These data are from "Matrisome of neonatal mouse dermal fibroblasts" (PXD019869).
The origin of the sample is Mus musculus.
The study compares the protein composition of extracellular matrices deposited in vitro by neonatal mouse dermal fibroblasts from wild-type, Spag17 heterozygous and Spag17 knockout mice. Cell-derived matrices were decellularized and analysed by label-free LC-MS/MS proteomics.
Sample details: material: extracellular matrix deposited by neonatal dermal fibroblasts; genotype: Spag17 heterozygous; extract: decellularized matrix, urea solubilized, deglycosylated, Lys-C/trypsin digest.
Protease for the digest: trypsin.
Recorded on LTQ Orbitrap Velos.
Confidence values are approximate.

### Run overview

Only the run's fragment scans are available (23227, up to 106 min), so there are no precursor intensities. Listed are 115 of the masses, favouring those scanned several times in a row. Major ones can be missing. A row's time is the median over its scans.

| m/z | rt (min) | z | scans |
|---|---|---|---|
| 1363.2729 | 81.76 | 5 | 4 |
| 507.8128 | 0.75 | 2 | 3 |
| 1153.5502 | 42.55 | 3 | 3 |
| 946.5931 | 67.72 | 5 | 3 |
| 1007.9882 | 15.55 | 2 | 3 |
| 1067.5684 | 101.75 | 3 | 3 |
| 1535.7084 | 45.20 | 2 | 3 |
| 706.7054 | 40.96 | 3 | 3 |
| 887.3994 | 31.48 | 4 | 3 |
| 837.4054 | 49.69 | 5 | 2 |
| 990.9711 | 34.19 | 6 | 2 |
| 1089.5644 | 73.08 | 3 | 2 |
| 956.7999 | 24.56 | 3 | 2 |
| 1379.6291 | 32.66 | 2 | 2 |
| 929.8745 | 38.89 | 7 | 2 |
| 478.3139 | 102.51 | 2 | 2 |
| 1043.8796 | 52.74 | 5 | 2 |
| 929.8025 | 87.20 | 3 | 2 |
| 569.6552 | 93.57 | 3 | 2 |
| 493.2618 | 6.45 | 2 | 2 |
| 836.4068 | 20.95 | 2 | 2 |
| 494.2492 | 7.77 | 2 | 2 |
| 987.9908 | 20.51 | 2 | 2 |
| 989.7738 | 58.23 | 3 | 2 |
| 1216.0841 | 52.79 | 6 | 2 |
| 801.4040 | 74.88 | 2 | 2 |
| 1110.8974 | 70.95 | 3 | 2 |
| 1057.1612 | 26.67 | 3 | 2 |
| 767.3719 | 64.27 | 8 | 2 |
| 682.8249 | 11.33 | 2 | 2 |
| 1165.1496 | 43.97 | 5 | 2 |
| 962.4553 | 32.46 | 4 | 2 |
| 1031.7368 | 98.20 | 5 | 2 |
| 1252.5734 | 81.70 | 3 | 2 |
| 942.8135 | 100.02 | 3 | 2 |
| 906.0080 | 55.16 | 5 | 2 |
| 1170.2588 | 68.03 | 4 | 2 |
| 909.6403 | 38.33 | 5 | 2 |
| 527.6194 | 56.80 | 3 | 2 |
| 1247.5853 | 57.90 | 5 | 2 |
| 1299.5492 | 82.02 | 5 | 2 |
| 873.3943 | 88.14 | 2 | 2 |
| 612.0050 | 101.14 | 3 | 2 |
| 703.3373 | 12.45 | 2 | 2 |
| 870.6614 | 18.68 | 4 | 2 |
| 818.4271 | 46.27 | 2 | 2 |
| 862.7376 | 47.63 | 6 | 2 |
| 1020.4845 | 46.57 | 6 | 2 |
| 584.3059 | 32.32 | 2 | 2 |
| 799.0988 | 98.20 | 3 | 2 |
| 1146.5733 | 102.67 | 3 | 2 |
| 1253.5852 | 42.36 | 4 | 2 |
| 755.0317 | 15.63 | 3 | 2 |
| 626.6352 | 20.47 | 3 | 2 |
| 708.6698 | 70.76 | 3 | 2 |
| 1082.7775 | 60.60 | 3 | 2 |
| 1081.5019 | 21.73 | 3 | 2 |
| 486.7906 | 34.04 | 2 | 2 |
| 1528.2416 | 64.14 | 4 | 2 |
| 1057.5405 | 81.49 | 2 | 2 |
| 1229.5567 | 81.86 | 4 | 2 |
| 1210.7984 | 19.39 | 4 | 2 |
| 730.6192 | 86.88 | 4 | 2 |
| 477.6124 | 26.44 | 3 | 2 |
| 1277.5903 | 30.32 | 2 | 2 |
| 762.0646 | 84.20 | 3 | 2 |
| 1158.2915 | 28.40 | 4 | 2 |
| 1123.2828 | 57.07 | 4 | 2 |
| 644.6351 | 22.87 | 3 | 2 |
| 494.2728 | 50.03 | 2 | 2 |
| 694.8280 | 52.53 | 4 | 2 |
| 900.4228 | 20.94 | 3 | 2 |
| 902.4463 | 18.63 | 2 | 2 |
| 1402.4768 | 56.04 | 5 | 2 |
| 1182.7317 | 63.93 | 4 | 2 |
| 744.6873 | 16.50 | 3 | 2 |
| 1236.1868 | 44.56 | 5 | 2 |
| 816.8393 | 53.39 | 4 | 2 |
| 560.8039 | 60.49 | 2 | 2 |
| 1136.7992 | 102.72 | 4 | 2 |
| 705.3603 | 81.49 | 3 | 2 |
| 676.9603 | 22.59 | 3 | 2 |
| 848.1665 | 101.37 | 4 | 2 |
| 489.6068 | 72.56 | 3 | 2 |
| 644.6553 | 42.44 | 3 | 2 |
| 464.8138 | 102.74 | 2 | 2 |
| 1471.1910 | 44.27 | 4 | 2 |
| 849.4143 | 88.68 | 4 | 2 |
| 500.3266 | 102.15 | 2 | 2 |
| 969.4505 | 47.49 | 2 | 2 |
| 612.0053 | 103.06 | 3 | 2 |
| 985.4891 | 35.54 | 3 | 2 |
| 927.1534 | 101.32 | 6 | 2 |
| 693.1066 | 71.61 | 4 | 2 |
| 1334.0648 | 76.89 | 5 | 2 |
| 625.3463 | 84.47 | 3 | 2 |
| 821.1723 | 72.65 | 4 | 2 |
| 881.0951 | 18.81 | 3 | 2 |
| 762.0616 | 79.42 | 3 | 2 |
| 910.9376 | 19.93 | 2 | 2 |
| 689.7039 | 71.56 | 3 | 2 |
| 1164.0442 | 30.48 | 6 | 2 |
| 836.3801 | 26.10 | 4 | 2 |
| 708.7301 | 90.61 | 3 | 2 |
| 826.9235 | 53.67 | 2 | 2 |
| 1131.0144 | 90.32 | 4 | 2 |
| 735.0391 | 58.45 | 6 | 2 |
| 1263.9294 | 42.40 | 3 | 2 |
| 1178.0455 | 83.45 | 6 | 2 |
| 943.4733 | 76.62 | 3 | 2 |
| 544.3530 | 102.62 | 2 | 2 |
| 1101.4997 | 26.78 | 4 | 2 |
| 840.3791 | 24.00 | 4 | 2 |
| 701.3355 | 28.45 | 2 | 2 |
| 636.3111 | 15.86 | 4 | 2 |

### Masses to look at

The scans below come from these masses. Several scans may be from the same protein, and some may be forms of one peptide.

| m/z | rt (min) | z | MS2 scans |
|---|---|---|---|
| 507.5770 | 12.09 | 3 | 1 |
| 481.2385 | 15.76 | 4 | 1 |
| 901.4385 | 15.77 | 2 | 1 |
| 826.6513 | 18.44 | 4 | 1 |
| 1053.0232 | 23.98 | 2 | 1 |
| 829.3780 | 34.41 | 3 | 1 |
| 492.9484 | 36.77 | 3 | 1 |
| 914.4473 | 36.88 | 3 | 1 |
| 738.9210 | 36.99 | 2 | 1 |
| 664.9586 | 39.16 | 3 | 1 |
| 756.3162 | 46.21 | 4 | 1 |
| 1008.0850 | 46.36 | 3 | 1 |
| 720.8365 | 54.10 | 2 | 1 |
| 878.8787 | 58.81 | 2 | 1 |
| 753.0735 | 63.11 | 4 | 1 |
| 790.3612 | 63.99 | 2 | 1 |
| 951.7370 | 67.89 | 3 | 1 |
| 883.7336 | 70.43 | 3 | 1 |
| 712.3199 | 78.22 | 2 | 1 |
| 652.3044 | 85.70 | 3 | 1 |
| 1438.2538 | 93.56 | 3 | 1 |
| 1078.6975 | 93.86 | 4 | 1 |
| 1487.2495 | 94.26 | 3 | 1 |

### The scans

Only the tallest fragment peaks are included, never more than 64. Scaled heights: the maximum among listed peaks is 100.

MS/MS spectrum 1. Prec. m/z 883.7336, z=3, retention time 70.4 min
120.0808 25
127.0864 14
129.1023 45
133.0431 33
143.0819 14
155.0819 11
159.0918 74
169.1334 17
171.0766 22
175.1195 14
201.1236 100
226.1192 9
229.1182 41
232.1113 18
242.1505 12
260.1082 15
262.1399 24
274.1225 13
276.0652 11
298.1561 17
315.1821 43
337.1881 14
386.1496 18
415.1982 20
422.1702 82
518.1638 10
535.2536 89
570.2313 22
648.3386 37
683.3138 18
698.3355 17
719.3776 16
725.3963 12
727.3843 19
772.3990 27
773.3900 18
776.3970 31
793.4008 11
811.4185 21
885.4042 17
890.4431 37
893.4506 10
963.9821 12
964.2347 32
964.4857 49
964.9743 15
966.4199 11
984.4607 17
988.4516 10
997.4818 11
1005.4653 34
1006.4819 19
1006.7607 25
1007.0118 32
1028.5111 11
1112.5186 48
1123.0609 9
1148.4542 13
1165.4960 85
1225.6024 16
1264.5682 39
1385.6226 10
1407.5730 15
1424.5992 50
Possible peptides:
1. DIWKPSPC(+57.02)QIC(+57.02)VC(+57.02)DNGAILC(+57.02)DK (secure, 99%)
Protein: Collagen alpha-2(V) chain (Col5a2, Q3U962)
Peak annotations: {"y2": 262.1399, "y3": 422.1702, "y4": 535.2536, "y5": 648.3386, "y6": 719.3776, "y7": 776.3970, "y8": 890.4431, "y9": 1005.4653, "y10": 1165.4960, "y11": 1264.5682, "y12": 1424.5992, "b2": 229.1182, "b3": 415.1982, "b6": 727.3843, "b8": 984.4607, "b9": 1112.5186, "b10": 1225.6024, "b11": 1385.6226, "y1-H2O": 129.1023, "y12-NH3": 1407.5730, "a2": 201.1236, "internal-C(+57.02)V-CO": 232.1113, "internal-QI": 242.1505, "internal-C(+57.02)V": 260.1082, "internal-IC(+57.02)": 274.1225, "internal-C(+57.02)D": 276.0652, "internal-WK": 315.1821, "internal-PC(+57.02)Q": 386.1496, "internal-PSPC(+57.02)Q": 570.2313, "internal-PSPC(+57.02)QI": 683.3138, "immonium C(cam)": 133.0431, "immonium W": 159.0918}

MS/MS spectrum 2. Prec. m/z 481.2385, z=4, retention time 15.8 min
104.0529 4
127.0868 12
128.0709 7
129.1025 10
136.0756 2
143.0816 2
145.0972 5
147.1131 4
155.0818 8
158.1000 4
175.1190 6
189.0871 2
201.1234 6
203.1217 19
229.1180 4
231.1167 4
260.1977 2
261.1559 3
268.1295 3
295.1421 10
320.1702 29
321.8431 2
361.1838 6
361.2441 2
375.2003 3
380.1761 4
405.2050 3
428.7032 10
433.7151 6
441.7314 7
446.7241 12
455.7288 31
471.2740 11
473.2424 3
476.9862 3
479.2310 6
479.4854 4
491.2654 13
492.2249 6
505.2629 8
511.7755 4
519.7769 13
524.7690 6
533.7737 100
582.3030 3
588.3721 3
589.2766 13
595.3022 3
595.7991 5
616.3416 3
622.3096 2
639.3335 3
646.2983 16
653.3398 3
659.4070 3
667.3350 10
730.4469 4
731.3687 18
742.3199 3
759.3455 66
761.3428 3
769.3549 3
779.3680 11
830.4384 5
Possible peptides:
1. RGPRGDP(+15.99)GTVGPP(+15.99)GPMGER (favoured, 75%)
Protein: Collagen alpha-2(V) chain (Col5a2, Q3U962), if the peptide is right
Peak annotations: {"y1": 175.1190, "y3": 361.1838, "y4": 492.2249, "y5": 589.2766, "y5(2+)": 295.1421, "y6": 646.2983, "y7": 759.3455, "y7(2+)": 380.1761, "y8(2+)": 428.7032, "b6": 639.3335, "b6(2+)": 320.1702, "b8(2+)": 405.2050, "b9(2+)": 455.7288, "b10(2+)": 505.2629, "b11(2+)": 533.7737, "b12(2+)": 582.3030, "b14(2+)": 667.3350, "y7-NH3": 742.3199, "b6-NH3": 622.3096, "b9-H2O(2+)": 446.7241, "b11-H2O(2+)": 524.7690, "precursor-NH3(4+)": 476.9862, "internal-GP-CO": 127.0868, "internal-GP": 155.0818, "internal-TV": 201.1234, "internal-GPP(+15.99)": 268.1295, "immonium M": 104.0529}

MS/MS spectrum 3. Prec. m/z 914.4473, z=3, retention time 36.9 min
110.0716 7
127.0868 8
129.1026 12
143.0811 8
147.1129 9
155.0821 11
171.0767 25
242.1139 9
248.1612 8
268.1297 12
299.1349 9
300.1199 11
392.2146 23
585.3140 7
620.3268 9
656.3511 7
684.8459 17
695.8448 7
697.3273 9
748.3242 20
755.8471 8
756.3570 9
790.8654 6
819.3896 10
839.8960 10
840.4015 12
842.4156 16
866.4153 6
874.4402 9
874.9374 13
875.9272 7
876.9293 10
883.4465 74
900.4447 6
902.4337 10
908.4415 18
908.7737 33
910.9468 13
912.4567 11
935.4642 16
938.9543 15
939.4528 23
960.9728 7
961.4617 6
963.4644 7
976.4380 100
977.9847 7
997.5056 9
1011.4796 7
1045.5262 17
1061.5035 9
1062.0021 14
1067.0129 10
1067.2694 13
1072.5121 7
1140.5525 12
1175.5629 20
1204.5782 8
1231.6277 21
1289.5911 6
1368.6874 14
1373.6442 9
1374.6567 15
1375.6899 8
Possible peptides:
1. FRAEEDIDPNSVHSVPRGDLDGSTK (probable, 90%)
Protein: Fibulin-2 (Fbln2, P37889)
Peak annotations: {"y1": 147.1129, "y2": 248.1612, "y4": 392.2146, "y6": 620.3268, "y10": 1045.5262, "y12": 1231.6277, "y13": 1368.6874, "y13(2+)": 684.8459, "y17(2+)": 883.4465, "y19(2+)": 997.5056, "b6": 748.3242, "b8": 976.4380, "b12": 1373.6442, "b13(2+)": 755.8471, "b19(2+)": 1061.5035, "b21(2+)": 1175.5629, "y1-H2O": 129.1026, "y17-H2O(2+)": 874.4402, "y17-NH3(2+)": 874.9374, "b15-H2O(2+)": 839.8960, "b24-NH3(2+)": 1289.5911, "precursor-H2O(3+)": 908.4415, "precursor-NH3(3+)": 908.7737, "internal-PNS": 299.1349, "immonium H": 110.0716, "b15-H2O(2+) 13C": 840.4015, "b19(2+) 13C": 1062.0021}

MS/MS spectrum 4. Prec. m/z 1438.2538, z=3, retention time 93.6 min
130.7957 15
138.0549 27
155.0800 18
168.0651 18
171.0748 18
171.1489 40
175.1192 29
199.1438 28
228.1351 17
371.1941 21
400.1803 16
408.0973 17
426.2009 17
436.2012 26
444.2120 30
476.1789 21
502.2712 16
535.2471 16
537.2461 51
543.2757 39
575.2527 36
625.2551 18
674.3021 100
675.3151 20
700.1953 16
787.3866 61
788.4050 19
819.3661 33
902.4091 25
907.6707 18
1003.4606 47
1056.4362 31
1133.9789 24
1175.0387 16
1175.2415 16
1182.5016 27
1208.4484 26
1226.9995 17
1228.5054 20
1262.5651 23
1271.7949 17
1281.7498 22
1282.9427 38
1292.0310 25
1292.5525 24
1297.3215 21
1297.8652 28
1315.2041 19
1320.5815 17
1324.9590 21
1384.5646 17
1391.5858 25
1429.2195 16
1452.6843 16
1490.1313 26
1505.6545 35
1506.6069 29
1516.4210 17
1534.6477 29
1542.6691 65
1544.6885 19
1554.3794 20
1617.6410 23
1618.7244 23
Possible peptides:
1. VVGDTAMC(+57.02)SC(+57.02)FPGYAIMADGVSC(+57.02)EDINEC(+57.02)VTDLHTC(+57.02)TR as its M+1 isotope (uncertain, 60%)
Protein: a variant or close relative of Fibulin-2 (Fbln2, P37889), if the peptide is right
Peak annotations: {"y1": 175.1192, "y3": 436.2012, "y4": 537.2461, "y5": 674.3021, "y6": 787.3866, "y7": 902.4091, "y8": 1003.4606, "y10": 1262.5651, "y11": 1391.5858, "y12": 1505.6545, "y13": 1618.7244, "y22(2+)": 1292.0310, "y27(2+)": 1542.6691, "b2": 199.1438, "b4": 371.1941, "b6": 543.2757, "y20-NH3(2+)": 1182.5016, "a2": 171.1489, "internal-PG": 155.0800, "internal-IN": 228.1351, "internal-C(+57.02)SC(+57.02)": 408.0973, "internal-VSC(+57.02)E": 476.1789}

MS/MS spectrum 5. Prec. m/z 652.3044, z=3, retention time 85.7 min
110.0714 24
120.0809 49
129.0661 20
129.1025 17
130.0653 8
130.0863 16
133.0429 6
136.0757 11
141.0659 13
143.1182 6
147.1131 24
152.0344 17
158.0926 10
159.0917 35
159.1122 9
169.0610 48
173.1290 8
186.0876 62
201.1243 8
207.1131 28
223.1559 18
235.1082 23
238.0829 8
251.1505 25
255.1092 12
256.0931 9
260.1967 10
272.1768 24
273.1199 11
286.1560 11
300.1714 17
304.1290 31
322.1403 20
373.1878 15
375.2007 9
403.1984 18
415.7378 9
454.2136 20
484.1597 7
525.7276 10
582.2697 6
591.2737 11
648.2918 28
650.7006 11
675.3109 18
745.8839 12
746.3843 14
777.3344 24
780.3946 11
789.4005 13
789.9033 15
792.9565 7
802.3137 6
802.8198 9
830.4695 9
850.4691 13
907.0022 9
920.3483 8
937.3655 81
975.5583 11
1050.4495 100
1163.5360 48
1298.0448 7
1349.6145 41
Possible peptides:
1. GQSFSVWIIC(+57.02)EGHC(+57.02)FK (secure, 99%)
Protein: Galectin-9 (Lgals9, O08573)
Peak annotations: {"y1": 147.1131, "y3": 454.2136, "y4": 591.2737, "y5": 648.2918, "y6": 777.3344, "y7": 937.3655, "y8": 1050.4495, "y8(2+)": 525.7276, "y9": 1163.5360, "y9(2+)": 582.2697, "y10": 1349.6145, "y10(2+)": 675.3109, "b2": 186.0876, "b3": 273.1199, "y1-H2O": 129.1025, "y1-NH3": 130.0863, "y7-NH3": 920.3483, "b2-NH3": 169.0610, "b3-H2O": 255.1092, "b3-NH3": 256.0931, "a2": 158.0926, "internal-SF-CO": 207.1131, "internal-SF": 235.1082, "internal-WI-CO": 272.1768, "internal-VW": 286.1560, "internal-WI": 300.1714, "internal-SFS-H2O": 304.1290, "internal-SFS": 322.1403, "internal-SVW": 373.1878, "internal-C(+57.02)EGH": 484.1597, "immonium H": 110.0714, "immonium F": 120.0809, "immonium C(cam)": 133.0429, "immonium W": 159.0917}

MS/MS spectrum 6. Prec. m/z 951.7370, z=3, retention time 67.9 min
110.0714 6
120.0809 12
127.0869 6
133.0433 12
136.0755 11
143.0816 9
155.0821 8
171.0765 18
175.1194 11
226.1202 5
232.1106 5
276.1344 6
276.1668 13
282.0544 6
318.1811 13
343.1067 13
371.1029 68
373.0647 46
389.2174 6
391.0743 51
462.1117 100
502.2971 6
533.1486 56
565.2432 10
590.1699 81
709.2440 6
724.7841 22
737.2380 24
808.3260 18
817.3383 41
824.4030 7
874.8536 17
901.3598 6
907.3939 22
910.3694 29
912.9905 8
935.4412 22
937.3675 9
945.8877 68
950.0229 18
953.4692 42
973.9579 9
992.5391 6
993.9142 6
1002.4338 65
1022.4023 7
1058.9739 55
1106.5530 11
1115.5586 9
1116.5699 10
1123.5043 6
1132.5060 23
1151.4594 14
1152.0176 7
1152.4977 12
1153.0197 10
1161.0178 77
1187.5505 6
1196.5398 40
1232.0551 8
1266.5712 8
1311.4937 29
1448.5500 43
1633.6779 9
Possible peptides:
1. C(+39.99)SC(+57.02)AAGFLLAADGKHC(+57.02)EDVNEC(+57.02)ETR (favoured, 75%)
Protein: Fibulin-2 (Fbln2, P37889), if the peptide is right
Peak annotations: {"y1": 175.1194, "y2": 276.1668, "y4": 565.2432, "y6": 808.3260, "y7": 907.3939, "y9": 1151.4594, "y10": 1311.4937, "y11": 1448.5500, "y11(2+)": 724.7841, "y13": 1633.6779, "y13(2+)": 817.3383, "y14(2+)": 874.8536, "y15(2+)": 910.3694, "y16(2+)": 945.8877, "y17(2+)": 1002.4338, "y18(2+)": 1058.9739, "y19(2+)": 1132.5060, "y20(2+)": 1161.0178, "y21(2+)": 1196.5398, "y22(2+)": 1232.0551, "b3": 391.0743, "b4": 462.1117, "b5": 533.1486, "b6": 590.1699, "b7": 737.2380, "y15-H2O(2+)": 901.3598, "y16-NH3(2+)": 937.3675, "y17-NH3(2+)": 993.9142, "y19-H2O(2+)": 1123.5043, "y20-H2O(2+)": 1152.0176, "y20-NH3(2+)": 1152.4977, "b3-H2O": 373.0647, "a7": 709.2440, "internal-AA": 143.0816, "internal-AGF": 276.1344, "internal-GFL": 318.1811, "internal-AGFL": 389.2174, "immonium H": 110.0714, "immonium F": 120.0809, "immonium C(cam)": 133.0433}

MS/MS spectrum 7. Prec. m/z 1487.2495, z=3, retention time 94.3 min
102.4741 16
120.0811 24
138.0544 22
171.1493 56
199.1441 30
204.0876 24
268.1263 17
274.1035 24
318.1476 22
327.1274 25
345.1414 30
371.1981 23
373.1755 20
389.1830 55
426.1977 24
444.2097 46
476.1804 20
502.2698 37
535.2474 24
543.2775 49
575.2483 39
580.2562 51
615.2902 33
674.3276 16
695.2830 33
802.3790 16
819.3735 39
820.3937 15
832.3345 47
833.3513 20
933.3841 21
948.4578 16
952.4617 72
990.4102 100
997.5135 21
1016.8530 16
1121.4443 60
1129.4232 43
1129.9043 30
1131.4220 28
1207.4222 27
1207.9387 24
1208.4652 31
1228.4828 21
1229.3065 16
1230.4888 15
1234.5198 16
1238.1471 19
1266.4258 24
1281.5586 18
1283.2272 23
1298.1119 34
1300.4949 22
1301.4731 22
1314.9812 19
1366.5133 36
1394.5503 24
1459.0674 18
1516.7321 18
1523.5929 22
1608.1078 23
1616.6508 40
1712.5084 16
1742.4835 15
Possible peptides:
1. VVGDTAMC(+57.02)SC(+57.02)FPGYAIMADGVSC(+57.02)EDQDEC(+57.02)LMGTHDC(+57.02)SWK (probable, 90%)
Protein: Fibulin-2 (Fbln2, P37889)
Peak annotations: {"y4": 580.2562, "y5": 695.2830, "y6": 832.3345, "y7": 933.3841, "y8": 990.4102, "y9": 1121.4443, "y10": 1234.5198, "y11": 1394.5503, "y12": 1523.5929, "y18(2+)": 1129.4232, "y22(2+)": 1300.4949, "b2": 199.1441, "b4": 371.1981, "b6": 543.2775, "b7": 674.3276, "b11": 1228.4828, "b15": 1616.6508, "y28-NH3(2+)": 1608.1078, "a2": 171.1493, "internal-GDT": 274.1035, "internal-PGY": 318.1476, "internal-GDTA": 345.1414, "internal-PGYA": 389.1830, "internal-VSC(+57.02)E": 476.1804, "internal-PGYAI": 502.2698, "immonium F": 120.0811}

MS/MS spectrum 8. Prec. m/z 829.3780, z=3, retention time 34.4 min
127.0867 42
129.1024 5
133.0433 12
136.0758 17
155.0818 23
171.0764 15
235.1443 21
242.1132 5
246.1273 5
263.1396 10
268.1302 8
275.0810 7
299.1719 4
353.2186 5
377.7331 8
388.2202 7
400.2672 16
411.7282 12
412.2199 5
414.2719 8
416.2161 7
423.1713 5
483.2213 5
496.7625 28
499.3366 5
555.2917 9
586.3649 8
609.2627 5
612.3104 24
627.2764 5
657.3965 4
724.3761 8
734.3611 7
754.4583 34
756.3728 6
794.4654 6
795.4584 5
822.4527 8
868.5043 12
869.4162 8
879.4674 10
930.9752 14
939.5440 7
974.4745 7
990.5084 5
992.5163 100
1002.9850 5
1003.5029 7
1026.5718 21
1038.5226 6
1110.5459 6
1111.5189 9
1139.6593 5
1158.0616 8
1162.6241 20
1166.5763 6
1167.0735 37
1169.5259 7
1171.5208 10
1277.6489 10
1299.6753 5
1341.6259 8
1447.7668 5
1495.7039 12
Possible peptides:
1. VYC(+57.02)N(+0.98)METGETC(+57.02)ISANPASVPRK as its M+1 isotope (uncertain, 50%)
2. VYC(+57.02)NMETGETC(+57.02)ISANPASVPRK as its M+2 isotope (uncertain, 40%)
A deamidated peptide is hard to tell from a heavier isotope of the unmodified one.
Protein: Collagen alpha-2(V) chain (Col5a2, Q3U962)
Peak annotations, taking the likeliest candidate: {"y3": 400.2672, "y4": 499.3366, "y5": 586.3649, "y7": 754.4583, "y7(2+)": 377.7331, "y8": 868.5043, "y9": 939.5440, "y10": 1026.5718, "y11": 1139.6593, "y12": 1299.6753, "y18(2+)": 974.4745, "b2": 263.1396, "b3": 423.1713, "y1-H2O": 129.1024, "a2": 235.1443, "immonium C(cam)": 133.0433, "immonium Y": 136.0758}

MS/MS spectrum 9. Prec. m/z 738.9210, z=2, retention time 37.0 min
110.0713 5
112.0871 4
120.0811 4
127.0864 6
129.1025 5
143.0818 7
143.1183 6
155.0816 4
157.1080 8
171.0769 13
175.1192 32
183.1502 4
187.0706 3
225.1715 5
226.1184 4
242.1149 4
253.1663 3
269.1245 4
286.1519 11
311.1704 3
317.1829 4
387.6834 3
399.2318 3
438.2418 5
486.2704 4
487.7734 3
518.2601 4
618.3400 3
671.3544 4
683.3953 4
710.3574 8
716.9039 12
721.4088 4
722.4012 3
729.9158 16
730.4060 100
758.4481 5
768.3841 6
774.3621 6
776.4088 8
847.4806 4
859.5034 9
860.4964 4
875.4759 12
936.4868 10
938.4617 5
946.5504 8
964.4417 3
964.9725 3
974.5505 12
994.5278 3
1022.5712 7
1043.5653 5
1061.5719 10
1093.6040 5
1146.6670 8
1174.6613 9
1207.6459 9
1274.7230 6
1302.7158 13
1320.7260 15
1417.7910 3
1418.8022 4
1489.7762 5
Possible peptides:
1. RLNAYTGVVSLQR (secure, 99%)
Protein: Fibulin-2 (Fbln2, P37889)
Peak annotations: {"y1": 175.1192, "y7": 758.4481, "y8": 859.5034, "y9": 1022.5712, "y10": 1093.6040, "y11": 1207.6459, "y12": 1320.7260, "b5": 618.3400, "b7": 776.4088, "b8": 875.4759, "b8(2+)": 438.2418, "b9": 974.5505, "b9(2+)": 487.7734, "b10": 1061.5719, "b11": 1174.6613, "b12": 1302.7158, "y1-H2O": 157.1080, "y2-NH3": 286.1519, "y3-NH3": 399.2318, "y4-NH3": 486.2704, "b2-NH3": 253.1663, "b10-H2O": 1043.5653, "a8": 847.4806, "a9": 946.5504, "a11": 1146.6670, "a12": 1274.7230, "precursor-H2O(2+)": 729.9158, "precursor-NH3(2+)": 730.4060, "immonium R-NH3": 112.0871}

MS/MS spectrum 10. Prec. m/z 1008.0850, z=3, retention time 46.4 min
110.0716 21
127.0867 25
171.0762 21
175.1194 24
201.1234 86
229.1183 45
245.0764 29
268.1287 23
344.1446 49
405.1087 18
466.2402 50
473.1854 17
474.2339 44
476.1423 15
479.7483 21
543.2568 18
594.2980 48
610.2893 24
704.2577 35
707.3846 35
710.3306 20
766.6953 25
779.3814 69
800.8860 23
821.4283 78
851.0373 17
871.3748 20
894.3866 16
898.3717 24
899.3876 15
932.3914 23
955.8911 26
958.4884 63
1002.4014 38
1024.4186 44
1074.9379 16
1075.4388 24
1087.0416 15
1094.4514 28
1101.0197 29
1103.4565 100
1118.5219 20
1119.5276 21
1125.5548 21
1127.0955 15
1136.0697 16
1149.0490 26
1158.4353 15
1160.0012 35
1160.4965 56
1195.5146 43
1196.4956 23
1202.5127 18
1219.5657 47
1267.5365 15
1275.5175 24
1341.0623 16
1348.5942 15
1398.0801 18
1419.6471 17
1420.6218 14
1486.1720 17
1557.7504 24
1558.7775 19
Possible peptides:
1. DLDEC(+57.02)ALGTHN(+0.98)C(+57.02)SEAETC(+57.02)HNIQGSFR (secure, 98%)
Protein: Fibulin-2 (Fbln2, P37889)
Peak annotations: {"y1": 175.1194, "y4": 466.2402, "y5": 594.2980, "y6": 707.3846, "y7": 821.4283, "y8": 958.4884, "y8(2+)": 479.7483, "y9": 1118.5219, "y10": 1219.5657, "y10(2+)": 610.2893, "y11": 1348.5942, "y12": 1419.6471, "y12(2+)": 710.3306, "y15(2+)": 898.3717, "y16(2+)": 955.8911, "y17(2+)": 1024.4186, "y18(2+)": 1074.9379, "y19(2+)": 1103.4565, "y20(2+)": 1160.0012, "y21(2+)": 1195.5146, "y22(2+)": 1275.5175, "b2": 229.1183, "b3": 344.1446, "b4": 473.1854, "b6": 704.2577, "b20(2+)": 1158.4353, "b10-H2O": 1094.4514, "a2": 201.1234, "precursor-NH3(3+)": 1002.4014, "internal-DE": 245.0764, "internal-DEC(+57.02)": 405.1087, "internal-DEC(+57.02)A": 476.1423, "immonium H": 110.0716, "y18(2+) 13C": 1075.4388, "y9 13C": 1119.5276, "y20(2+) 13C": 1160.4965}

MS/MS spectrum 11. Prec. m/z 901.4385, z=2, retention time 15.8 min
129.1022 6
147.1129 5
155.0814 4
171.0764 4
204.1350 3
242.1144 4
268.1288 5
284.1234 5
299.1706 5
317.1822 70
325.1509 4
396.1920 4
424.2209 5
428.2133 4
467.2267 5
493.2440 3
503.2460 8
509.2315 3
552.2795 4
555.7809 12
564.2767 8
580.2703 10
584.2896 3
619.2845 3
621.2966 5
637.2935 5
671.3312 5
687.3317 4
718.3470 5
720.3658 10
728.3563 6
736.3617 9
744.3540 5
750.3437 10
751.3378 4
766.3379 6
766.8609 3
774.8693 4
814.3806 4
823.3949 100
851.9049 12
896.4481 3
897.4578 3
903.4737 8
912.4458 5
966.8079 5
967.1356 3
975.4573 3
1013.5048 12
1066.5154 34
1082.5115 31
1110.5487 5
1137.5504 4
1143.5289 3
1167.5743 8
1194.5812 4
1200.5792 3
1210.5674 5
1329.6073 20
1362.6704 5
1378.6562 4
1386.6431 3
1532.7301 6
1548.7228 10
Possible peptides:
1. VGPP(+15.99)GP(+15.99)AGAP(+15.99)GPAGPAGEP(+15.99)GK (uncertain, 45%)
2. VGPP(+15.99)GPAGAP(+15.99)GPAGP(+15.99)AGEP(+15.99)GK (outside chance, 10%)
3. VGPP(+15.99)GP(+15.99)AGAPGPAGP(+15.99)AGEP(+15.99)GK (outside chance, 10%)
The peaks do not settle the modification site.
Protein: Collagen alpha-2(V) chain (Col5a2, Q3U962), if the peptide is right
Peak annotations, taking the likeliest candidate: {"y1": 147.1129, "y2": 204.1350, "y3": 317.1822, "y5": 503.2460, "y7": 671.3312, "y8": 728.3563, "y10": 896.4481, "y12": 1066.5154, "y13": 1137.5504, "y14": 1194.5812, "y16": 1378.6562, "y17(2+)": 718.3470, "y18": 1548.7228, "y18(2+)": 774.8693, "y19(2+)": 823.3949, "y20(2+)": 851.9049, "b5": 424.2209, "b9": 736.3617, "y3-H2O": 299.1706, "y4-H2O": 428.2133, "y19-H2O(2+)": 814.3806, "a2": 129.1022, "internal-GP": 155.0814, "internal-P(+15.99)G": 171.0764, "internal-GP(+15.99)A": 242.1144, "internal-GPP(+15.99)": 268.1288, "internal-P(+15.99)GP(+15.99)": 284.1234, "internal-GPP(+15.99)G": 325.1509, "internal-P(+15.99)GPAGP": 493.2440, "y10 13C": 897.4578}

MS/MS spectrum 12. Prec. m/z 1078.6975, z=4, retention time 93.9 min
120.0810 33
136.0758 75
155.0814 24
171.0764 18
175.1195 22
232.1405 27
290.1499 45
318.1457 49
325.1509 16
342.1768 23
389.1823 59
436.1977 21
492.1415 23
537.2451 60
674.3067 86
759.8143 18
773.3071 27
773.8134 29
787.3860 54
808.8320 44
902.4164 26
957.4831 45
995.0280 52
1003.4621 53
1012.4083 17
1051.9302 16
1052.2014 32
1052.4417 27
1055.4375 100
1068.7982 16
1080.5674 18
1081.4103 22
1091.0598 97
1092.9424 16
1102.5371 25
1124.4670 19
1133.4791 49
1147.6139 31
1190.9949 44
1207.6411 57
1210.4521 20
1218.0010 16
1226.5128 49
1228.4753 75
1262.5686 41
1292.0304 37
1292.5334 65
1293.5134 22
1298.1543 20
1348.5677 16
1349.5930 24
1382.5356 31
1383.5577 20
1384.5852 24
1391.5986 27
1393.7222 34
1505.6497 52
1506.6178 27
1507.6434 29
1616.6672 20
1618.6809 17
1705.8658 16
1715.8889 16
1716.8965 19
Possible peptides:
1. VVGDTAMC(+57.02)SC(+57.02)FPGYAIMADGVSC(+57.02)EDINEC(+57.02)VTDLHTC(+57.02)TR (secure, 99%)
Protein: a variant or close relative of Fibulin-2 (Fbln2, P37889)
Peak annotations: {"y1": 175.1195, "y3": 436.1977, "y4": 537.2451, "y6": 787.3860, "y7": 902.4164, "y8": 1003.4621, "y9": 1102.5371, "y10": 1262.5686, "y11": 1391.5986, "y12": 1505.6497, "y17(2+)": 1055.4375, "y19(2+)": 1133.4791, "y20(2+)": 1190.9949, "y21(2+)": 1226.5128, "y22(2+)": 1292.0304, "y23(2+)": 1348.5677, "b10": 1081.4103, "b11": 1228.4753, "b15": 1616.6672, "y19-H2O(2+)": 1124.4670, "y21-NH3(2+)": 1218.0010, "internal-PG": 155.0814, "internal-PGY": 318.1457, "internal-PGYA": 389.1823, "internal-SC(+57.02)ED": 492.1415, "immonium F": 120.0810, "immonium Y": 136.0758, "y22(2+) 13C": 1292.5334}

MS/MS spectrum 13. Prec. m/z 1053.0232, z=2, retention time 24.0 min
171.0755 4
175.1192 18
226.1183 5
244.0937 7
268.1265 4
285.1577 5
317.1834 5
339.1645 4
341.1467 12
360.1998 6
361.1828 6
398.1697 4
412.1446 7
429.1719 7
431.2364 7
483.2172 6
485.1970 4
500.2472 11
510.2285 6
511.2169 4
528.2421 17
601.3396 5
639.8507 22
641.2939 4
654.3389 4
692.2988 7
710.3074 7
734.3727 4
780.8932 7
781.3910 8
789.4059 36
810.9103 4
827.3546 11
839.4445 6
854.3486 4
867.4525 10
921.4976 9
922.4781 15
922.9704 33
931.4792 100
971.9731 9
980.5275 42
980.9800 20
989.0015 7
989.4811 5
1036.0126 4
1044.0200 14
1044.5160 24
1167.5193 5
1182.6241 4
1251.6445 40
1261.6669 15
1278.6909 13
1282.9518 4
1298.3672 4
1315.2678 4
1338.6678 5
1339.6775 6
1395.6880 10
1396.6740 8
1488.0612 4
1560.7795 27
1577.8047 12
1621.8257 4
Possible peptides:
1. AGDQGVP(+15.99)GEP(+15.99)GAVGPLGPRGER (uncertain, 40%)
Protein: Collagen alpha-2(V) chain (Col5a2, Q3U962), if the peptide is right
Peak annotations: {"y1": 175.1192, "y3": 361.1828, "y13": 1278.6909, "y13(2+)": 639.8507, "y16": 1577.8047, "y16(2+)": 789.4059, "y18(2+)": 867.4525, "y19(2+)": 931.4792, "y20(2+)": 989.0015, "b3": 244.0937, "b5": 429.1719, "b6": 528.2421, "b7": 641.2939, "b9": 827.3546, "b13": 1167.5193, "y6-NH3": 654.3389, "y9-NH3": 921.4976, "y13-NH3": 1261.6669, "y16-NH3": 1560.7795, "y16-NH3(2+)": 780.8932, "y19-H2O(2+)": 922.4781, "y19-NH3(2+)": 922.9704, "b5-NH3": 412.1446, "b6-H2O": 510.2285, "b6-NH3": 511.2169, "a6": 500.2472, "precursor-H2O(2+)": 1044.0200, "precursor-NH3(2+)": 1044.5160, "internal-P(+15.99)G": 171.0755, "internal-QGV": 285.1577, "y16-NH3(2+) 13C": 781.3910}

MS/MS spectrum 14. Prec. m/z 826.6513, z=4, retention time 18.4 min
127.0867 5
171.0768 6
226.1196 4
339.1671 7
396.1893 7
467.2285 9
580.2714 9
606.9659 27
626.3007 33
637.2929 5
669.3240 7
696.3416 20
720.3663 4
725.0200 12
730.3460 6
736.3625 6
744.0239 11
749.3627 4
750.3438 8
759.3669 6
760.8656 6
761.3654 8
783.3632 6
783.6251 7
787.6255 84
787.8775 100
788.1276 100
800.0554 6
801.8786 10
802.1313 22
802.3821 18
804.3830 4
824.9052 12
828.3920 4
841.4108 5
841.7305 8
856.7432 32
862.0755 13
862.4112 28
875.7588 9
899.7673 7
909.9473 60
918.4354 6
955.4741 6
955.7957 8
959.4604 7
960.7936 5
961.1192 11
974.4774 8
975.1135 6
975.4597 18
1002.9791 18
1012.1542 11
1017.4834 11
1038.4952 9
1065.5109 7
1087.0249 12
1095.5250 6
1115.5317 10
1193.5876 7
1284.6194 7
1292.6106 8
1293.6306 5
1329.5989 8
Possible peptides:
1. VGP(+15.99)P(+15.99)GPAGAP(+15.99)GPAGPAGEP(+15.99)GKEGP(+15.99)PGLRGDP(+15.99)GSHGR (outside chance, 35%)
Protein: Collagen alpha-2(V) chain (Col5a2, Q3U962), if the peptide is right
Peak annotations: {"y6": 626.3007, "y14(2+)": 696.3416, "y15(2+)": 760.8656, "y16(2+)": 824.9052, "y18(2+)": 909.9473, "y18(3+)": 606.9659, "y19(2+)": 974.4774, "y20(2+)": 1002.9791, "y21(2+)": 1038.4952, "y22(2+)": 1087.0249, "y22(3+)": 725.0200, "y23(2+)": 1115.5317, "y23(3+)": 744.0239, "y25(3+)": 800.0554, "y27(2+)": 1284.6194, "y27(3+)": 856.7432, "y31(3+)": 955.4741, "y33(3+)": 1012.1542, "y33(4+)": 759.3669, "y34(4+)": 787.6255, "y35(4+)": 801.8786, "b9": 736.3625, "internal-GPA": 226.1196, "internal-P(+15.99)GPA": 339.1671, "internal-P(+15.99)GPAG": 396.1893, "internal-P(+15.99)GPAGA": 467.2285, "y15(2+) 13C": 761.3654, "y34(4+) 13C": 787.8775, "y34(4+) 13C2": 788.1276, "y35(4+) 13C": 802.1313, "y35(4+) 13C2": 802.3821}

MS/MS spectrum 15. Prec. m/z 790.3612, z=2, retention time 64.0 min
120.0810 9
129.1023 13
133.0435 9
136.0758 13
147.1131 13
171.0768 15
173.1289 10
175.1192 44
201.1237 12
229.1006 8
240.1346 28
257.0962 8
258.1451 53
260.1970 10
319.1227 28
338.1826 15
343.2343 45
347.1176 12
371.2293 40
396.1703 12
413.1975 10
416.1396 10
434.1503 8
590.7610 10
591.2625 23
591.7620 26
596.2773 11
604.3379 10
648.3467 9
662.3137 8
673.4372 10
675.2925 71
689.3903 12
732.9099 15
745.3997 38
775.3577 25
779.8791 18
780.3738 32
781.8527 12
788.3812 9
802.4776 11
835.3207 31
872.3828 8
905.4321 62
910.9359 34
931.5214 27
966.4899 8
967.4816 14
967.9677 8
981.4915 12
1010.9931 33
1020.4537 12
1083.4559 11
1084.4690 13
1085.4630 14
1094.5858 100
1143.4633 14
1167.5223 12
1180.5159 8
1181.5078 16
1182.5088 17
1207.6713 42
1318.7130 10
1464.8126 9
Possible peptides:
1. C(+39.99)LRFDC(+57.02)PPNYVR (favoured, 75%)
Protein: Fibulin-2 (Fbln2, P37889), if the peptide is right
Peak annotations: {"y1": 175.1192, "y5": 648.3467, "y6": 745.3997, "y7": 905.4321, "y8": 1020.4537, "y9": 1167.5223, "y10(2+)": 662.3137, "b2": 257.0962, "b3": 413.1975, "b5": 675.2925, "b6": 835.3207, "b9": 1143.4633, "b3-NH3": 396.1703, "a2": 229.1006, "precursor-NH3(2+)": 781.8527, "immonium F": 120.0810, "immonium C(cam)": 133.0435, "immonium Y": 136.0758}

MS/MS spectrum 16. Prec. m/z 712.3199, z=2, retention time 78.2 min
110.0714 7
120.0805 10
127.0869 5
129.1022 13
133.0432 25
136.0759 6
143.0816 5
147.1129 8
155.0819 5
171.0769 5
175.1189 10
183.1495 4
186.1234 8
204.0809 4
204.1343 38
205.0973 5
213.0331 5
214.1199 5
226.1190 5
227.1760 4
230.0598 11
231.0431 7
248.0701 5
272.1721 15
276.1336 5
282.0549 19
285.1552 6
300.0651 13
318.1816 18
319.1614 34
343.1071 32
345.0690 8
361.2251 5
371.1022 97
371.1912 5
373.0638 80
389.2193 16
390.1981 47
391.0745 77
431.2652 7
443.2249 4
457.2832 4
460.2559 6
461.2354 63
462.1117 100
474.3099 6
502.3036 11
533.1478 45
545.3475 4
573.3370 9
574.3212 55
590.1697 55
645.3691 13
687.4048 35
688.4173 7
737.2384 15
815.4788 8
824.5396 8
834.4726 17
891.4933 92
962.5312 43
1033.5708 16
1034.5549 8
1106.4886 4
Possible peptides:
1. C(+39.99)SC(+57.02)AAGFLLAADGK (favoured, 75%)
Protein: Fibulin-2 (Fbln2, P37889), if the peptide is right
Peak annotations: {"y1": 147.1129, "y2": 204.1343, "y3": 319.1614, "y4": 390.1981, "y5": 461.2354, "y6": 574.3212, "y7": 687.4048, "y8": 834.4726, "y9": 891.4933, "y10": 962.5312, "y11": 1033.5708, "b2": 231.0431, "b3": 391.0745, "b4": 462.1117, "b5": 533.1478, "b6": 590.1697, "b7": 737.2384, "y1-H2O": 129.1022, "y2-H2O": 186.1234, "y5-H2O": 443.2249, "b2-H2O": 213.0331, "b3-H2O": 373.0638, "internal-AA": 143.0816, "internal-GF": 205.0973, "internal-LL": 227.1760, "internal-SC(+57.02)-H2O": 230.0598, "internal-SC(+57.02)": 248.0701, "internal-AGF": 276.1336, "internal-GFL": 318.1816, "internal-LAAD": 371.1912, "internal-AGFL": 389.2193, "internal-GFLL": 431.2652, "immonium F": 120.0805, "immonium C(cam)": 133.0432}

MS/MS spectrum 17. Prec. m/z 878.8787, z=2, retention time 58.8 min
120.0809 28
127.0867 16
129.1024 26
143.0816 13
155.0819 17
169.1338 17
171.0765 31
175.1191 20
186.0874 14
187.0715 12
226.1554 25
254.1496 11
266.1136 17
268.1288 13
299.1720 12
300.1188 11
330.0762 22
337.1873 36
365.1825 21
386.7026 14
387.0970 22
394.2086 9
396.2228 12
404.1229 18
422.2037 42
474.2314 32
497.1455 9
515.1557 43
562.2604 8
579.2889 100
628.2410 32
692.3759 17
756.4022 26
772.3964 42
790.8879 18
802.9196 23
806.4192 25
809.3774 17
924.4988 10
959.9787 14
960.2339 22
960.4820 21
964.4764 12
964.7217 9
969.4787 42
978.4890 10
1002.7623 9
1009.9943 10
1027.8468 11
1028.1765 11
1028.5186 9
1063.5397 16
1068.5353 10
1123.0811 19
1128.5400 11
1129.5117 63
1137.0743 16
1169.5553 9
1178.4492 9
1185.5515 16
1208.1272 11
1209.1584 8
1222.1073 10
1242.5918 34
Possible peptides:
1. C(+39.99)GEGQLC(+57.02)YNLPGSYR (favoured, 70%)
Protein: Fibulin-2 (Fbln2, P37889), if the peptide is right
Peak annotations: {"y1": 175.1191, "y5": 579.2889, "y6": 692.3759, "y7": 806.4192, "y8": 969.4787, "y9": 1129.5117, "y10": 1242.5918, "b3": 330.0762, "b4": 387.0970, "b5": 515.1557, "b6": 628.2410, "y5-NH3": 562.2604, "b5-H2O": 497.1455, "internal-GQL": 299.1720}

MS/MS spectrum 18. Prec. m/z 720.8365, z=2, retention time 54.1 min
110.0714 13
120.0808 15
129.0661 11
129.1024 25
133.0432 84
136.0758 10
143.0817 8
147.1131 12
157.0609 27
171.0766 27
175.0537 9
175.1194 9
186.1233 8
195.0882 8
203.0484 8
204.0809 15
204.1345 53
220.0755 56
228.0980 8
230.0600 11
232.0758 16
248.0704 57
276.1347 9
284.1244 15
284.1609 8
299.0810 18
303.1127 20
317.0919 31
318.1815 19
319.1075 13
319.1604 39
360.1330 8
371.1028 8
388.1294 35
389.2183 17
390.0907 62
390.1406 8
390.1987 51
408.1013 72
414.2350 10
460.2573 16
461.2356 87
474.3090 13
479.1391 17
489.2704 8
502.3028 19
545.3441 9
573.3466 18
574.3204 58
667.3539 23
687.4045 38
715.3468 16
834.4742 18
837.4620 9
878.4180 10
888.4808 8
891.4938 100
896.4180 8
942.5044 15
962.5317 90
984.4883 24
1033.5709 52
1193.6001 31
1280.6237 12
Possible peptides:
1. C(+57.02)SC(+57.02)AAGFLLAADGK (secure, 99%)
Protein: Fibulin-2 (Fbln2, P37889)
Peak annotations: {"y1": 147.1131, "y2": 204.1345, "y3": 319.1604, "y4": 390.1987, "y5": 461.2356, "y6": 574.3204, "y7": 687.4045, "y8": 834.4742, "y9": 891.4938, "y10": 962.5317, "y11": 1033.5709, "y12": 1193.6001, "y13": 1280.6237, "b2": 248.0704, "b3": 408.1013, "b4": 479.1391, "y1-H2O": 129.1024, "y2-H2O": 186.1233, "b2-H2O": 230.0600, "b3-H2O": 390.0907, "a1": 133.0432, "a2": 220.0755, "internal-AG": 129.0661, "internal-AA": 143.0817, "internal-C(+57.02)A-CO": 204.0809, "internal-C(+57.02)A": 232.0758, "internal-AGF": 276.1347, "internal-C(+57.02)AA": 303.1127, "internal-GFL": 318.1815, "internal-SC(+57.02)A": 319.1075, "internal-C(+57.02)AAG": 360.1330, "internal-AGFL": 389.2183, "immonium F": 120.0808}

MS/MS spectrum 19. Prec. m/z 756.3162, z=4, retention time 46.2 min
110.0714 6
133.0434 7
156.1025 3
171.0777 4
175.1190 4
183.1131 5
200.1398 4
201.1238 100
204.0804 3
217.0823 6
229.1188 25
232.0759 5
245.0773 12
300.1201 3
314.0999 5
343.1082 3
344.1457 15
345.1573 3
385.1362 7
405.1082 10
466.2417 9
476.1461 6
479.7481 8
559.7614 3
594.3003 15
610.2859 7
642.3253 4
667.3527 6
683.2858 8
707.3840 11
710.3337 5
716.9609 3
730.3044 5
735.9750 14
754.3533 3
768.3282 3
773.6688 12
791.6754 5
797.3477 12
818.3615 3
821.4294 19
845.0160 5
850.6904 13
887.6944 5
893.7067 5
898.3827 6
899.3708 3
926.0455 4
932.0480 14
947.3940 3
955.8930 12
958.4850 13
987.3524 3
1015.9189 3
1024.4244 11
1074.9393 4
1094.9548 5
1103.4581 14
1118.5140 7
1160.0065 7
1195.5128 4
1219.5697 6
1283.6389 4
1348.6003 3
Same neutral mass as scan 10, at another charge and at about the same time. The peaks in common include that scan's y12(2+), y15(2+), y16(2+), y17(2+), y18(2+), y19(2+), y20(2+) and y21(2+).
Possible peptides:
1. DLDEC(+57.02)ALGTHN(+0.98)C(+57.02)SEAETC(+57.02)HNIQGSFR (secure, 99%)
Protein: Fibulin-2 (Fbln2, P37889)
Peak annotations: {"y1": 175.1190, "y4": 466.2417, "y5": 594.3003, "y6": 707.3840, "y7": 821.4294, "y8": 958.4850, "y8(2+)": 479.7481, "y9": 1118.5140, "y9(2+)": 559.7614, "y10": 1219.5697, "y10(2+)": 610.2859, "y11": 1348.6003, "y12(2+)": 710.3337, "y14(2+)": 818.3615, "y15(2+)": 898.3827, "y16(2+)": 955.8930, "y17(2+)": 1024.4244, "y17(3+)": 683.2858, "y18(2+)": 1074.9393, "y18(3+)": 716.9609, "y19(2+)": 1103.4581, "y19(3+)": 735.9750, "y20(2+)": 1160.0065, "y20(3+)": 773.6688, "y21(2+)": 1195.5128, "y21(3+)": 797.3477, "y22(3+)": 850.6904, "y23(3+)": 893.7067, "y24(3+)": 932.0480, "b2": 229.1188, "b3": 344.1457, "y17-NH3(2+)": 1015.9189, "y19-NH3(2+)": 1094.9548, "a2": 201.1238, "internal-C(+57.02)A-CO": 204.0804, "internal-SE": 217.0823, "internal-C(+57.02)A": 232.0759, "internal-DE": 245.0773, "internal-C(+57.02)AL": 345.1573, "internal-DEC(+57.02)": 405.1082, "internal-DEC(+57.02)A": 476.1461, "immonium H": 110.0714, "immonium C(cam)": 133.0434}

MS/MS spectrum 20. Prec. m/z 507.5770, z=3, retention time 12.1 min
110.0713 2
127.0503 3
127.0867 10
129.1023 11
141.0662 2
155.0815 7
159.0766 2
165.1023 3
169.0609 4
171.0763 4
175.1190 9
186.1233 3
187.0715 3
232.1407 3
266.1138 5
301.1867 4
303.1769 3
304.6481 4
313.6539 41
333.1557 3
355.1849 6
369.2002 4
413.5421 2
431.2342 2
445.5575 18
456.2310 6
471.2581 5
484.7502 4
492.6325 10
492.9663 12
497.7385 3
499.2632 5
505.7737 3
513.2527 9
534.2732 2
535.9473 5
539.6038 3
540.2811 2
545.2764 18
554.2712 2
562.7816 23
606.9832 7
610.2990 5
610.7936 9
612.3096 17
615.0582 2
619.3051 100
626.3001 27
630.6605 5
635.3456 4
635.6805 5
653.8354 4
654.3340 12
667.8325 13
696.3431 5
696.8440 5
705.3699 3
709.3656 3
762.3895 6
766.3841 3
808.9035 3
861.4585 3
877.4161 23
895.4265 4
Possible peptides:
1. EGPP(+15.99)GLRGDP(+15.99)GSHGR (probable, 90%)
Protein: Collagen alpha-2(V) chain (Col5a2, Q3U962)
Peak annotations: {"y1": 175.1190, "y2": 232.1407, "y3": 369.2002, "y4": 456.2310, "y5": 513.2527, "y6": 626.3001, "y6(2+)": 313.6539, "y10(2+)": 534.2732, "y11(2+)": 562.7816, "y12(2+)": 619.3051, "y13(2+)": 667.8325, "y13(3+)": 445.5575, "y14(2+)": 696.3431, "b2": 187.0715, "b9": 895.4265, "y6-H2O(2+)": 304.6481, "y11-NH3(2+)": 554.2712, "y12-H2O(2+)": 610.2990, "y12-NH3(2+)": 610.7936, "b2-H2O": 169.0609, "b3-H2O": 266.1138, "b7-H2O": 705.3699, "b8-H2O": 762.3895, "b9-H2O": 877.4161, "a2": 159.0766, "internal-GP-CO": 127.0867, "internal-GP": 155.0815, "internal-P(+15.99)G": 171.0763, "internal-P(+15.99)GLRGD": 612.3096, "immonium H": 110.0713, "y14(2+) 13C": 696.8440}

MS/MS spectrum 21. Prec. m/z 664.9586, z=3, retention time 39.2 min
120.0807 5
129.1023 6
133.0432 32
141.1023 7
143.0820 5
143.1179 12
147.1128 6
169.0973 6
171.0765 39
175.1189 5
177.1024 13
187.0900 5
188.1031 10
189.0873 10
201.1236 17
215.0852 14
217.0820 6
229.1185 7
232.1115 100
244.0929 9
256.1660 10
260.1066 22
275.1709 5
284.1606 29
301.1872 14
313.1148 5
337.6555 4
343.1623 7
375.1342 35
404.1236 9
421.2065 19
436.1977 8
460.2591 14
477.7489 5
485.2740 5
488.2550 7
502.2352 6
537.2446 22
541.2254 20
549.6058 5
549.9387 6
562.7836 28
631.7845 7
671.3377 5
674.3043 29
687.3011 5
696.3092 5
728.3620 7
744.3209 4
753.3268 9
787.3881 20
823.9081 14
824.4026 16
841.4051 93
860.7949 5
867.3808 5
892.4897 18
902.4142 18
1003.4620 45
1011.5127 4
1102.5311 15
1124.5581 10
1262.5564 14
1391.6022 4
Possible peptides:
1. C(+57.02)VDINEC(+57.02)VTDLHTC(+57.02)TR (secure, 99%)
Protein: Fibulin-2 (Fbln2, P37889)
Peak annotations: {"y1": 175.1189, "y3": 436.1977, "y4": 537.2446, "y5": 674.3043, "y5(2+)": 337.6555, "y6": 787.3881, "y7": 902.4142, "y8": 1003.4620, "y8(2+)": 502.2352, "y9": 1102.5311, "y10": 1262.5564, "y10(2+)": 631.7845, "y11": 1391.6022, "y11(2+)": 696.3092, "y12(2+)": 753.3268, "y14(2+)": 867.3808, "b2": 260.1066, "b3": 375.1342, "y11-H2O(2+)": 687.3011, "y12-H2O(2+)": 744.3209, "a1": 133.0432, "a2": 232.1115, "internal-TD-CO": 189.0873, "internal-VT": 201.1236, "internal-TD": 217.0820, "internal-DI": 229.1185, "internal-NE": 244.0929, "internal-DIN": 343.1623, "internal-NEC(+57.02)": 404.1236}

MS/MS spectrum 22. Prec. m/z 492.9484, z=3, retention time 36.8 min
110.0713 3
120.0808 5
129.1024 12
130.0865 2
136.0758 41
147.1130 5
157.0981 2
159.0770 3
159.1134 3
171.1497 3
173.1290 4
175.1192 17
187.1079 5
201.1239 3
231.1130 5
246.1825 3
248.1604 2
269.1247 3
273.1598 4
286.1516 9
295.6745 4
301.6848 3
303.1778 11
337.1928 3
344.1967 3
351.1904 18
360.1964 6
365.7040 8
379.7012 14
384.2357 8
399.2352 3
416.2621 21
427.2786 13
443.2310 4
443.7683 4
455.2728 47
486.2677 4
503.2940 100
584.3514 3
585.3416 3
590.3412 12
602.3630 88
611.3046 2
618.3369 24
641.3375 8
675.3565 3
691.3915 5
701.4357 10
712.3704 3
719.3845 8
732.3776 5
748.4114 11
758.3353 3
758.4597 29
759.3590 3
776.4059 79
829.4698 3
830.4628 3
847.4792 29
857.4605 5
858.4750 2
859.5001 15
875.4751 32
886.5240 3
The same neutral mass as scan 9, in a different charge state and at about the same time. The peaks in common include that scan's b5, b7, b8, y1, y7 and y8.
Possible peptides:
1. RLNAYTGVVSLQR (secure, 99%)
Protein: Fibulin-2 (Fbln2, P37889)
Peak annotations: {"y1": 175.1192, "y2": 303.1778, "y3": 416.2621, "y4": 503.2940, "y5": 602.3630, "y5(2+)": 301.6848, "y6": 701.4357, "y7": 758.4597, "y8": 859.5001, "b3": 384.2357, "b4": 455.2728, "b5": 618.3369, "b6": 719.3845, "b6(2+)": 360.1964, "b7": 776.4059, "b8": 875.4751, "y2-NH3": 286.1516, "y3-NH3": 399.2352, "y4-NH3": 486.2677, "y5-H2O": 584.3514, "y5-NH3": 585.3416, "b6-H2O(2+)": 351.1904, "b7-H2O(2+)": 379.7012, "b8-H2O": 857.4605, "a4": 427.2786, "a5": 590.3412, "a6": 691.3915, "a7": 748.4114, "a8": 847.4792, "internal-GV-CO": 129.1024, "internal-GV": 157.0981, "internal-TG": 159.0770, "internal-VS-CO": 159.1134, "internal-SL-CO": 173.1290, "internal-VS": 187.1079, "internal-SL": 201.1239, "immonium Y": 136.0758}

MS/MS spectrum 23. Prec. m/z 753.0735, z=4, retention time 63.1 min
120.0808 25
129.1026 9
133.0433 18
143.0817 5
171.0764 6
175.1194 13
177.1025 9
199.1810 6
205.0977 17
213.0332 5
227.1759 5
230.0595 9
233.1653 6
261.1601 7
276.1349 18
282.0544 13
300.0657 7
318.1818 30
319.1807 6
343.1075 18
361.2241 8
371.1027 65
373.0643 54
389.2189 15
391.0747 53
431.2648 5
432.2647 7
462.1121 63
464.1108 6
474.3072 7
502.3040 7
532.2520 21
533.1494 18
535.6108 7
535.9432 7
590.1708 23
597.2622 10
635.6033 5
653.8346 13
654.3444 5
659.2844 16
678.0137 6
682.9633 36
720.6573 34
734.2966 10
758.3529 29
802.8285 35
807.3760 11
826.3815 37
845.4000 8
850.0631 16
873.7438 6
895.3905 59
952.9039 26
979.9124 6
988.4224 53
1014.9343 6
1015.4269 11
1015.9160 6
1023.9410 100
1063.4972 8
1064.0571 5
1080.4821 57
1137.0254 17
Possible peptides:
1. C(+39.99)SC(+57.02)AAGFLLAADGKHC(+57.02)EDVNEC(+57.02)ETRR (favoured, 75%)
Protein: Fibulin-2 (Fbln2, P37889), if the peptide is right
Peak annotations: {"y1": 175.1194, "y3": 432.2647, "y8": 1063.4972, "y8(2+)": 532.2520, "y11(2+)": 734.2966, "y12(2+)": 802.8285, "y14(2+)": 895.3905, "y14(3+)": 597.2622, "y15(2+)": 952.9039, "y15(3+)": 635.6033, "y16(2+)": 988.4224, "y16(3+)": 659.2844, "y17(2+)": 1023.9410, "y17(3+)": 682.9633, "y18(2+)": 1080.4821, "y18(3+)": 720.6573, "y19(2+)": 1137.0254, "y19(3+)": 758.3529, "y20(3+)": 807.3760, "y21(3+)": 826.3815, "y22(3+)": 850.0631, "y23(3+)": 873.7438, "b3": 391.0747, "b4": 462.1121, "b5": 533.1494, "b6": 590.1708, "y16-NH3(2+)": 979.9124, "y17-NH3(2+)": 1015.4269, "b2-H2O": 213.0332, "b3-H2O": 373.0643, "internal-AA": 143.0817, "internal-GF-CO": 177.1025, "internal-LL-CO": 199.1810, "internal-GF": 205.0977, "internal-LL": 227.1759, "internal-FL-CO": 233.1653, "internal-FL": 261.1601, "internal-AGF": 276.1349, "internal-GFL": 318.1818, "internal-AGFL": 389.2189, "internal-GFLL": 431.2648, "immonium F": 120.0808, "immonium C(cam)": 133.0433}

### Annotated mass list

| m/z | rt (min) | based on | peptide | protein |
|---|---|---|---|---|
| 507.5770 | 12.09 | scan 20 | EGPP(+15.99)GLRGDP(+15.99)GSHGR | Col5a2 |
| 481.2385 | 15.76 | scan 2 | RGPRGDP(+15.99)GTVGPP(+15.99)GPMGER (uncertain) | Col5a2, if the peptide is right |
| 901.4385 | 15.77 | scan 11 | VGPP(+15.99)GP(+15.99)AGAP(+15.99)GPAGPAGEP(+15.99)GK (only a guess) | Col5a2, if the peptide is right |
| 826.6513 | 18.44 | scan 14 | VGP(+15.99)P(+15.99)GPAGAP(+15.99)GPAGPAGEP(+15.99)GKEGP(+15.99)PGLRGDP(+15.99)GSHGR (only a guess) | Col5a2, if the peptide is right |
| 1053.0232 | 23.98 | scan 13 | AGDQGVP(+15.99)GEP(+15.99)GAVGPLGPRGER (only a guess) | Col5a2, if the peptide is right |
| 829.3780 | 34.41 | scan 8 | VYC(+57.02)N(+0.98)METGETC(+57.02)ISANPASVPRK as its M+1 isotope (uncertain) | Col5a2 |
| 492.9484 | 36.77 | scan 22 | RLNAYTGVVSLQR | Fbln2 |
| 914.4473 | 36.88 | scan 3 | FRAEEDIDPNSVHSVPRGDLDGSTK | Fbln2 |
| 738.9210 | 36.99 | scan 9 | RLNAYTGVVSLQR | Fbln2 |
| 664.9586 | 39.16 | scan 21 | C(+57.02)VDINEC(+57.02)VTDLHTC(+57.02)TR | Fbln2 |
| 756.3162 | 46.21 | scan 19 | DLDEC(+57.02)ALGTHN(+0.98)C(+57.02)SEAETC(+57.02)HNIQGSFR | Fbln2 |
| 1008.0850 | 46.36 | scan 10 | DLDEC(+57.02)ALGTHN(+0.98)C(+57.02)SEAETC(+57.02)HNIQGSFR | Fbln2 |
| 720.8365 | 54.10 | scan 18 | C(+57.02)SC(+57.02)AAGFLLAADGK | Fbln2 |
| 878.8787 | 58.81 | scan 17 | C(+39.99)GEGQLC(+57.02)YNLPGSYR (uncertain) | Fbln2, if the peptide is right |
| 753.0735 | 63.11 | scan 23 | C(+39.99)SC(+57.02)AAGFLLAADGKHC(+57.02)EDVNEC(+57.02)ETRR (uncertain) | Fbln2, if the peptide is right |
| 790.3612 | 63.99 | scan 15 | C(+39.99)LRFDC(+57.02)PPNYVR (uncertain) | Fbln2, if the peptide is right |
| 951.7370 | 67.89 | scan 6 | C(+39.99)SC(+57.02)AAGFLLAADGKHC(+57.02)EDVNEC(+57.02)ETR (uncertain) | Fbln2, if the peptide is right |
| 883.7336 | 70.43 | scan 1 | DIWKPSPC(+57.02)QIC(+57.02)VC(+57.02)DNGAILC(+57.02)DK | Col5a2 |
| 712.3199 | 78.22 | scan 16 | C(+39.99)SC(+57.02)AAGFLLAADGK (uncertain) | Fbln2, if the peptide is right |
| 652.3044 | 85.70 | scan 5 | GQSFSVWIIC(+57.02)EGHC(+57.02)FK | Lgals9 |
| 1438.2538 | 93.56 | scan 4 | VVGDTAMC(+57.02)SC(+57.02)FPGYAIMADGVSC(+57.02)EDINEC(+57.02)VTDLHTC(+57.02)TR as its M+1 isotope (uncertain) | a variant or close relative of Fbln2, if the peptide is right |
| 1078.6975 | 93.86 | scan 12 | VVGDTAMC(+57.02)SC(+57.02)FPGYAIMADGVSC(+57.02)EDINEC(+57.02)VTDLHTC(+57.02)TR | a variant or close relative of Fbln2 |
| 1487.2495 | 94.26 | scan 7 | VVGDTAMC(+57.02)SC(+57.02)FPGYAIMADGVSC(+57.02)EDQDEC(+57.02)LMGTHDC(+57.02)SWK | Fbln2 |

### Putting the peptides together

- Scans 1, 8 and 20: 3 peptides of Collagen alpha-2(V) chain (Col5a2, Q3U962). These scans cover residues 51-72, 936-950 and 1324-1345 of its 1497 residues. Scans 2, 11, 13 and 14 may belong here too.
- Scans 3, 7, 9, 10, 12, 18, 19, 21 and 22: 7 peptides of Fibulin-2 (Fbln2, P37889) or of its close relatives. Scans 4, 6, 15, 16, 17 and 23 may belong here too.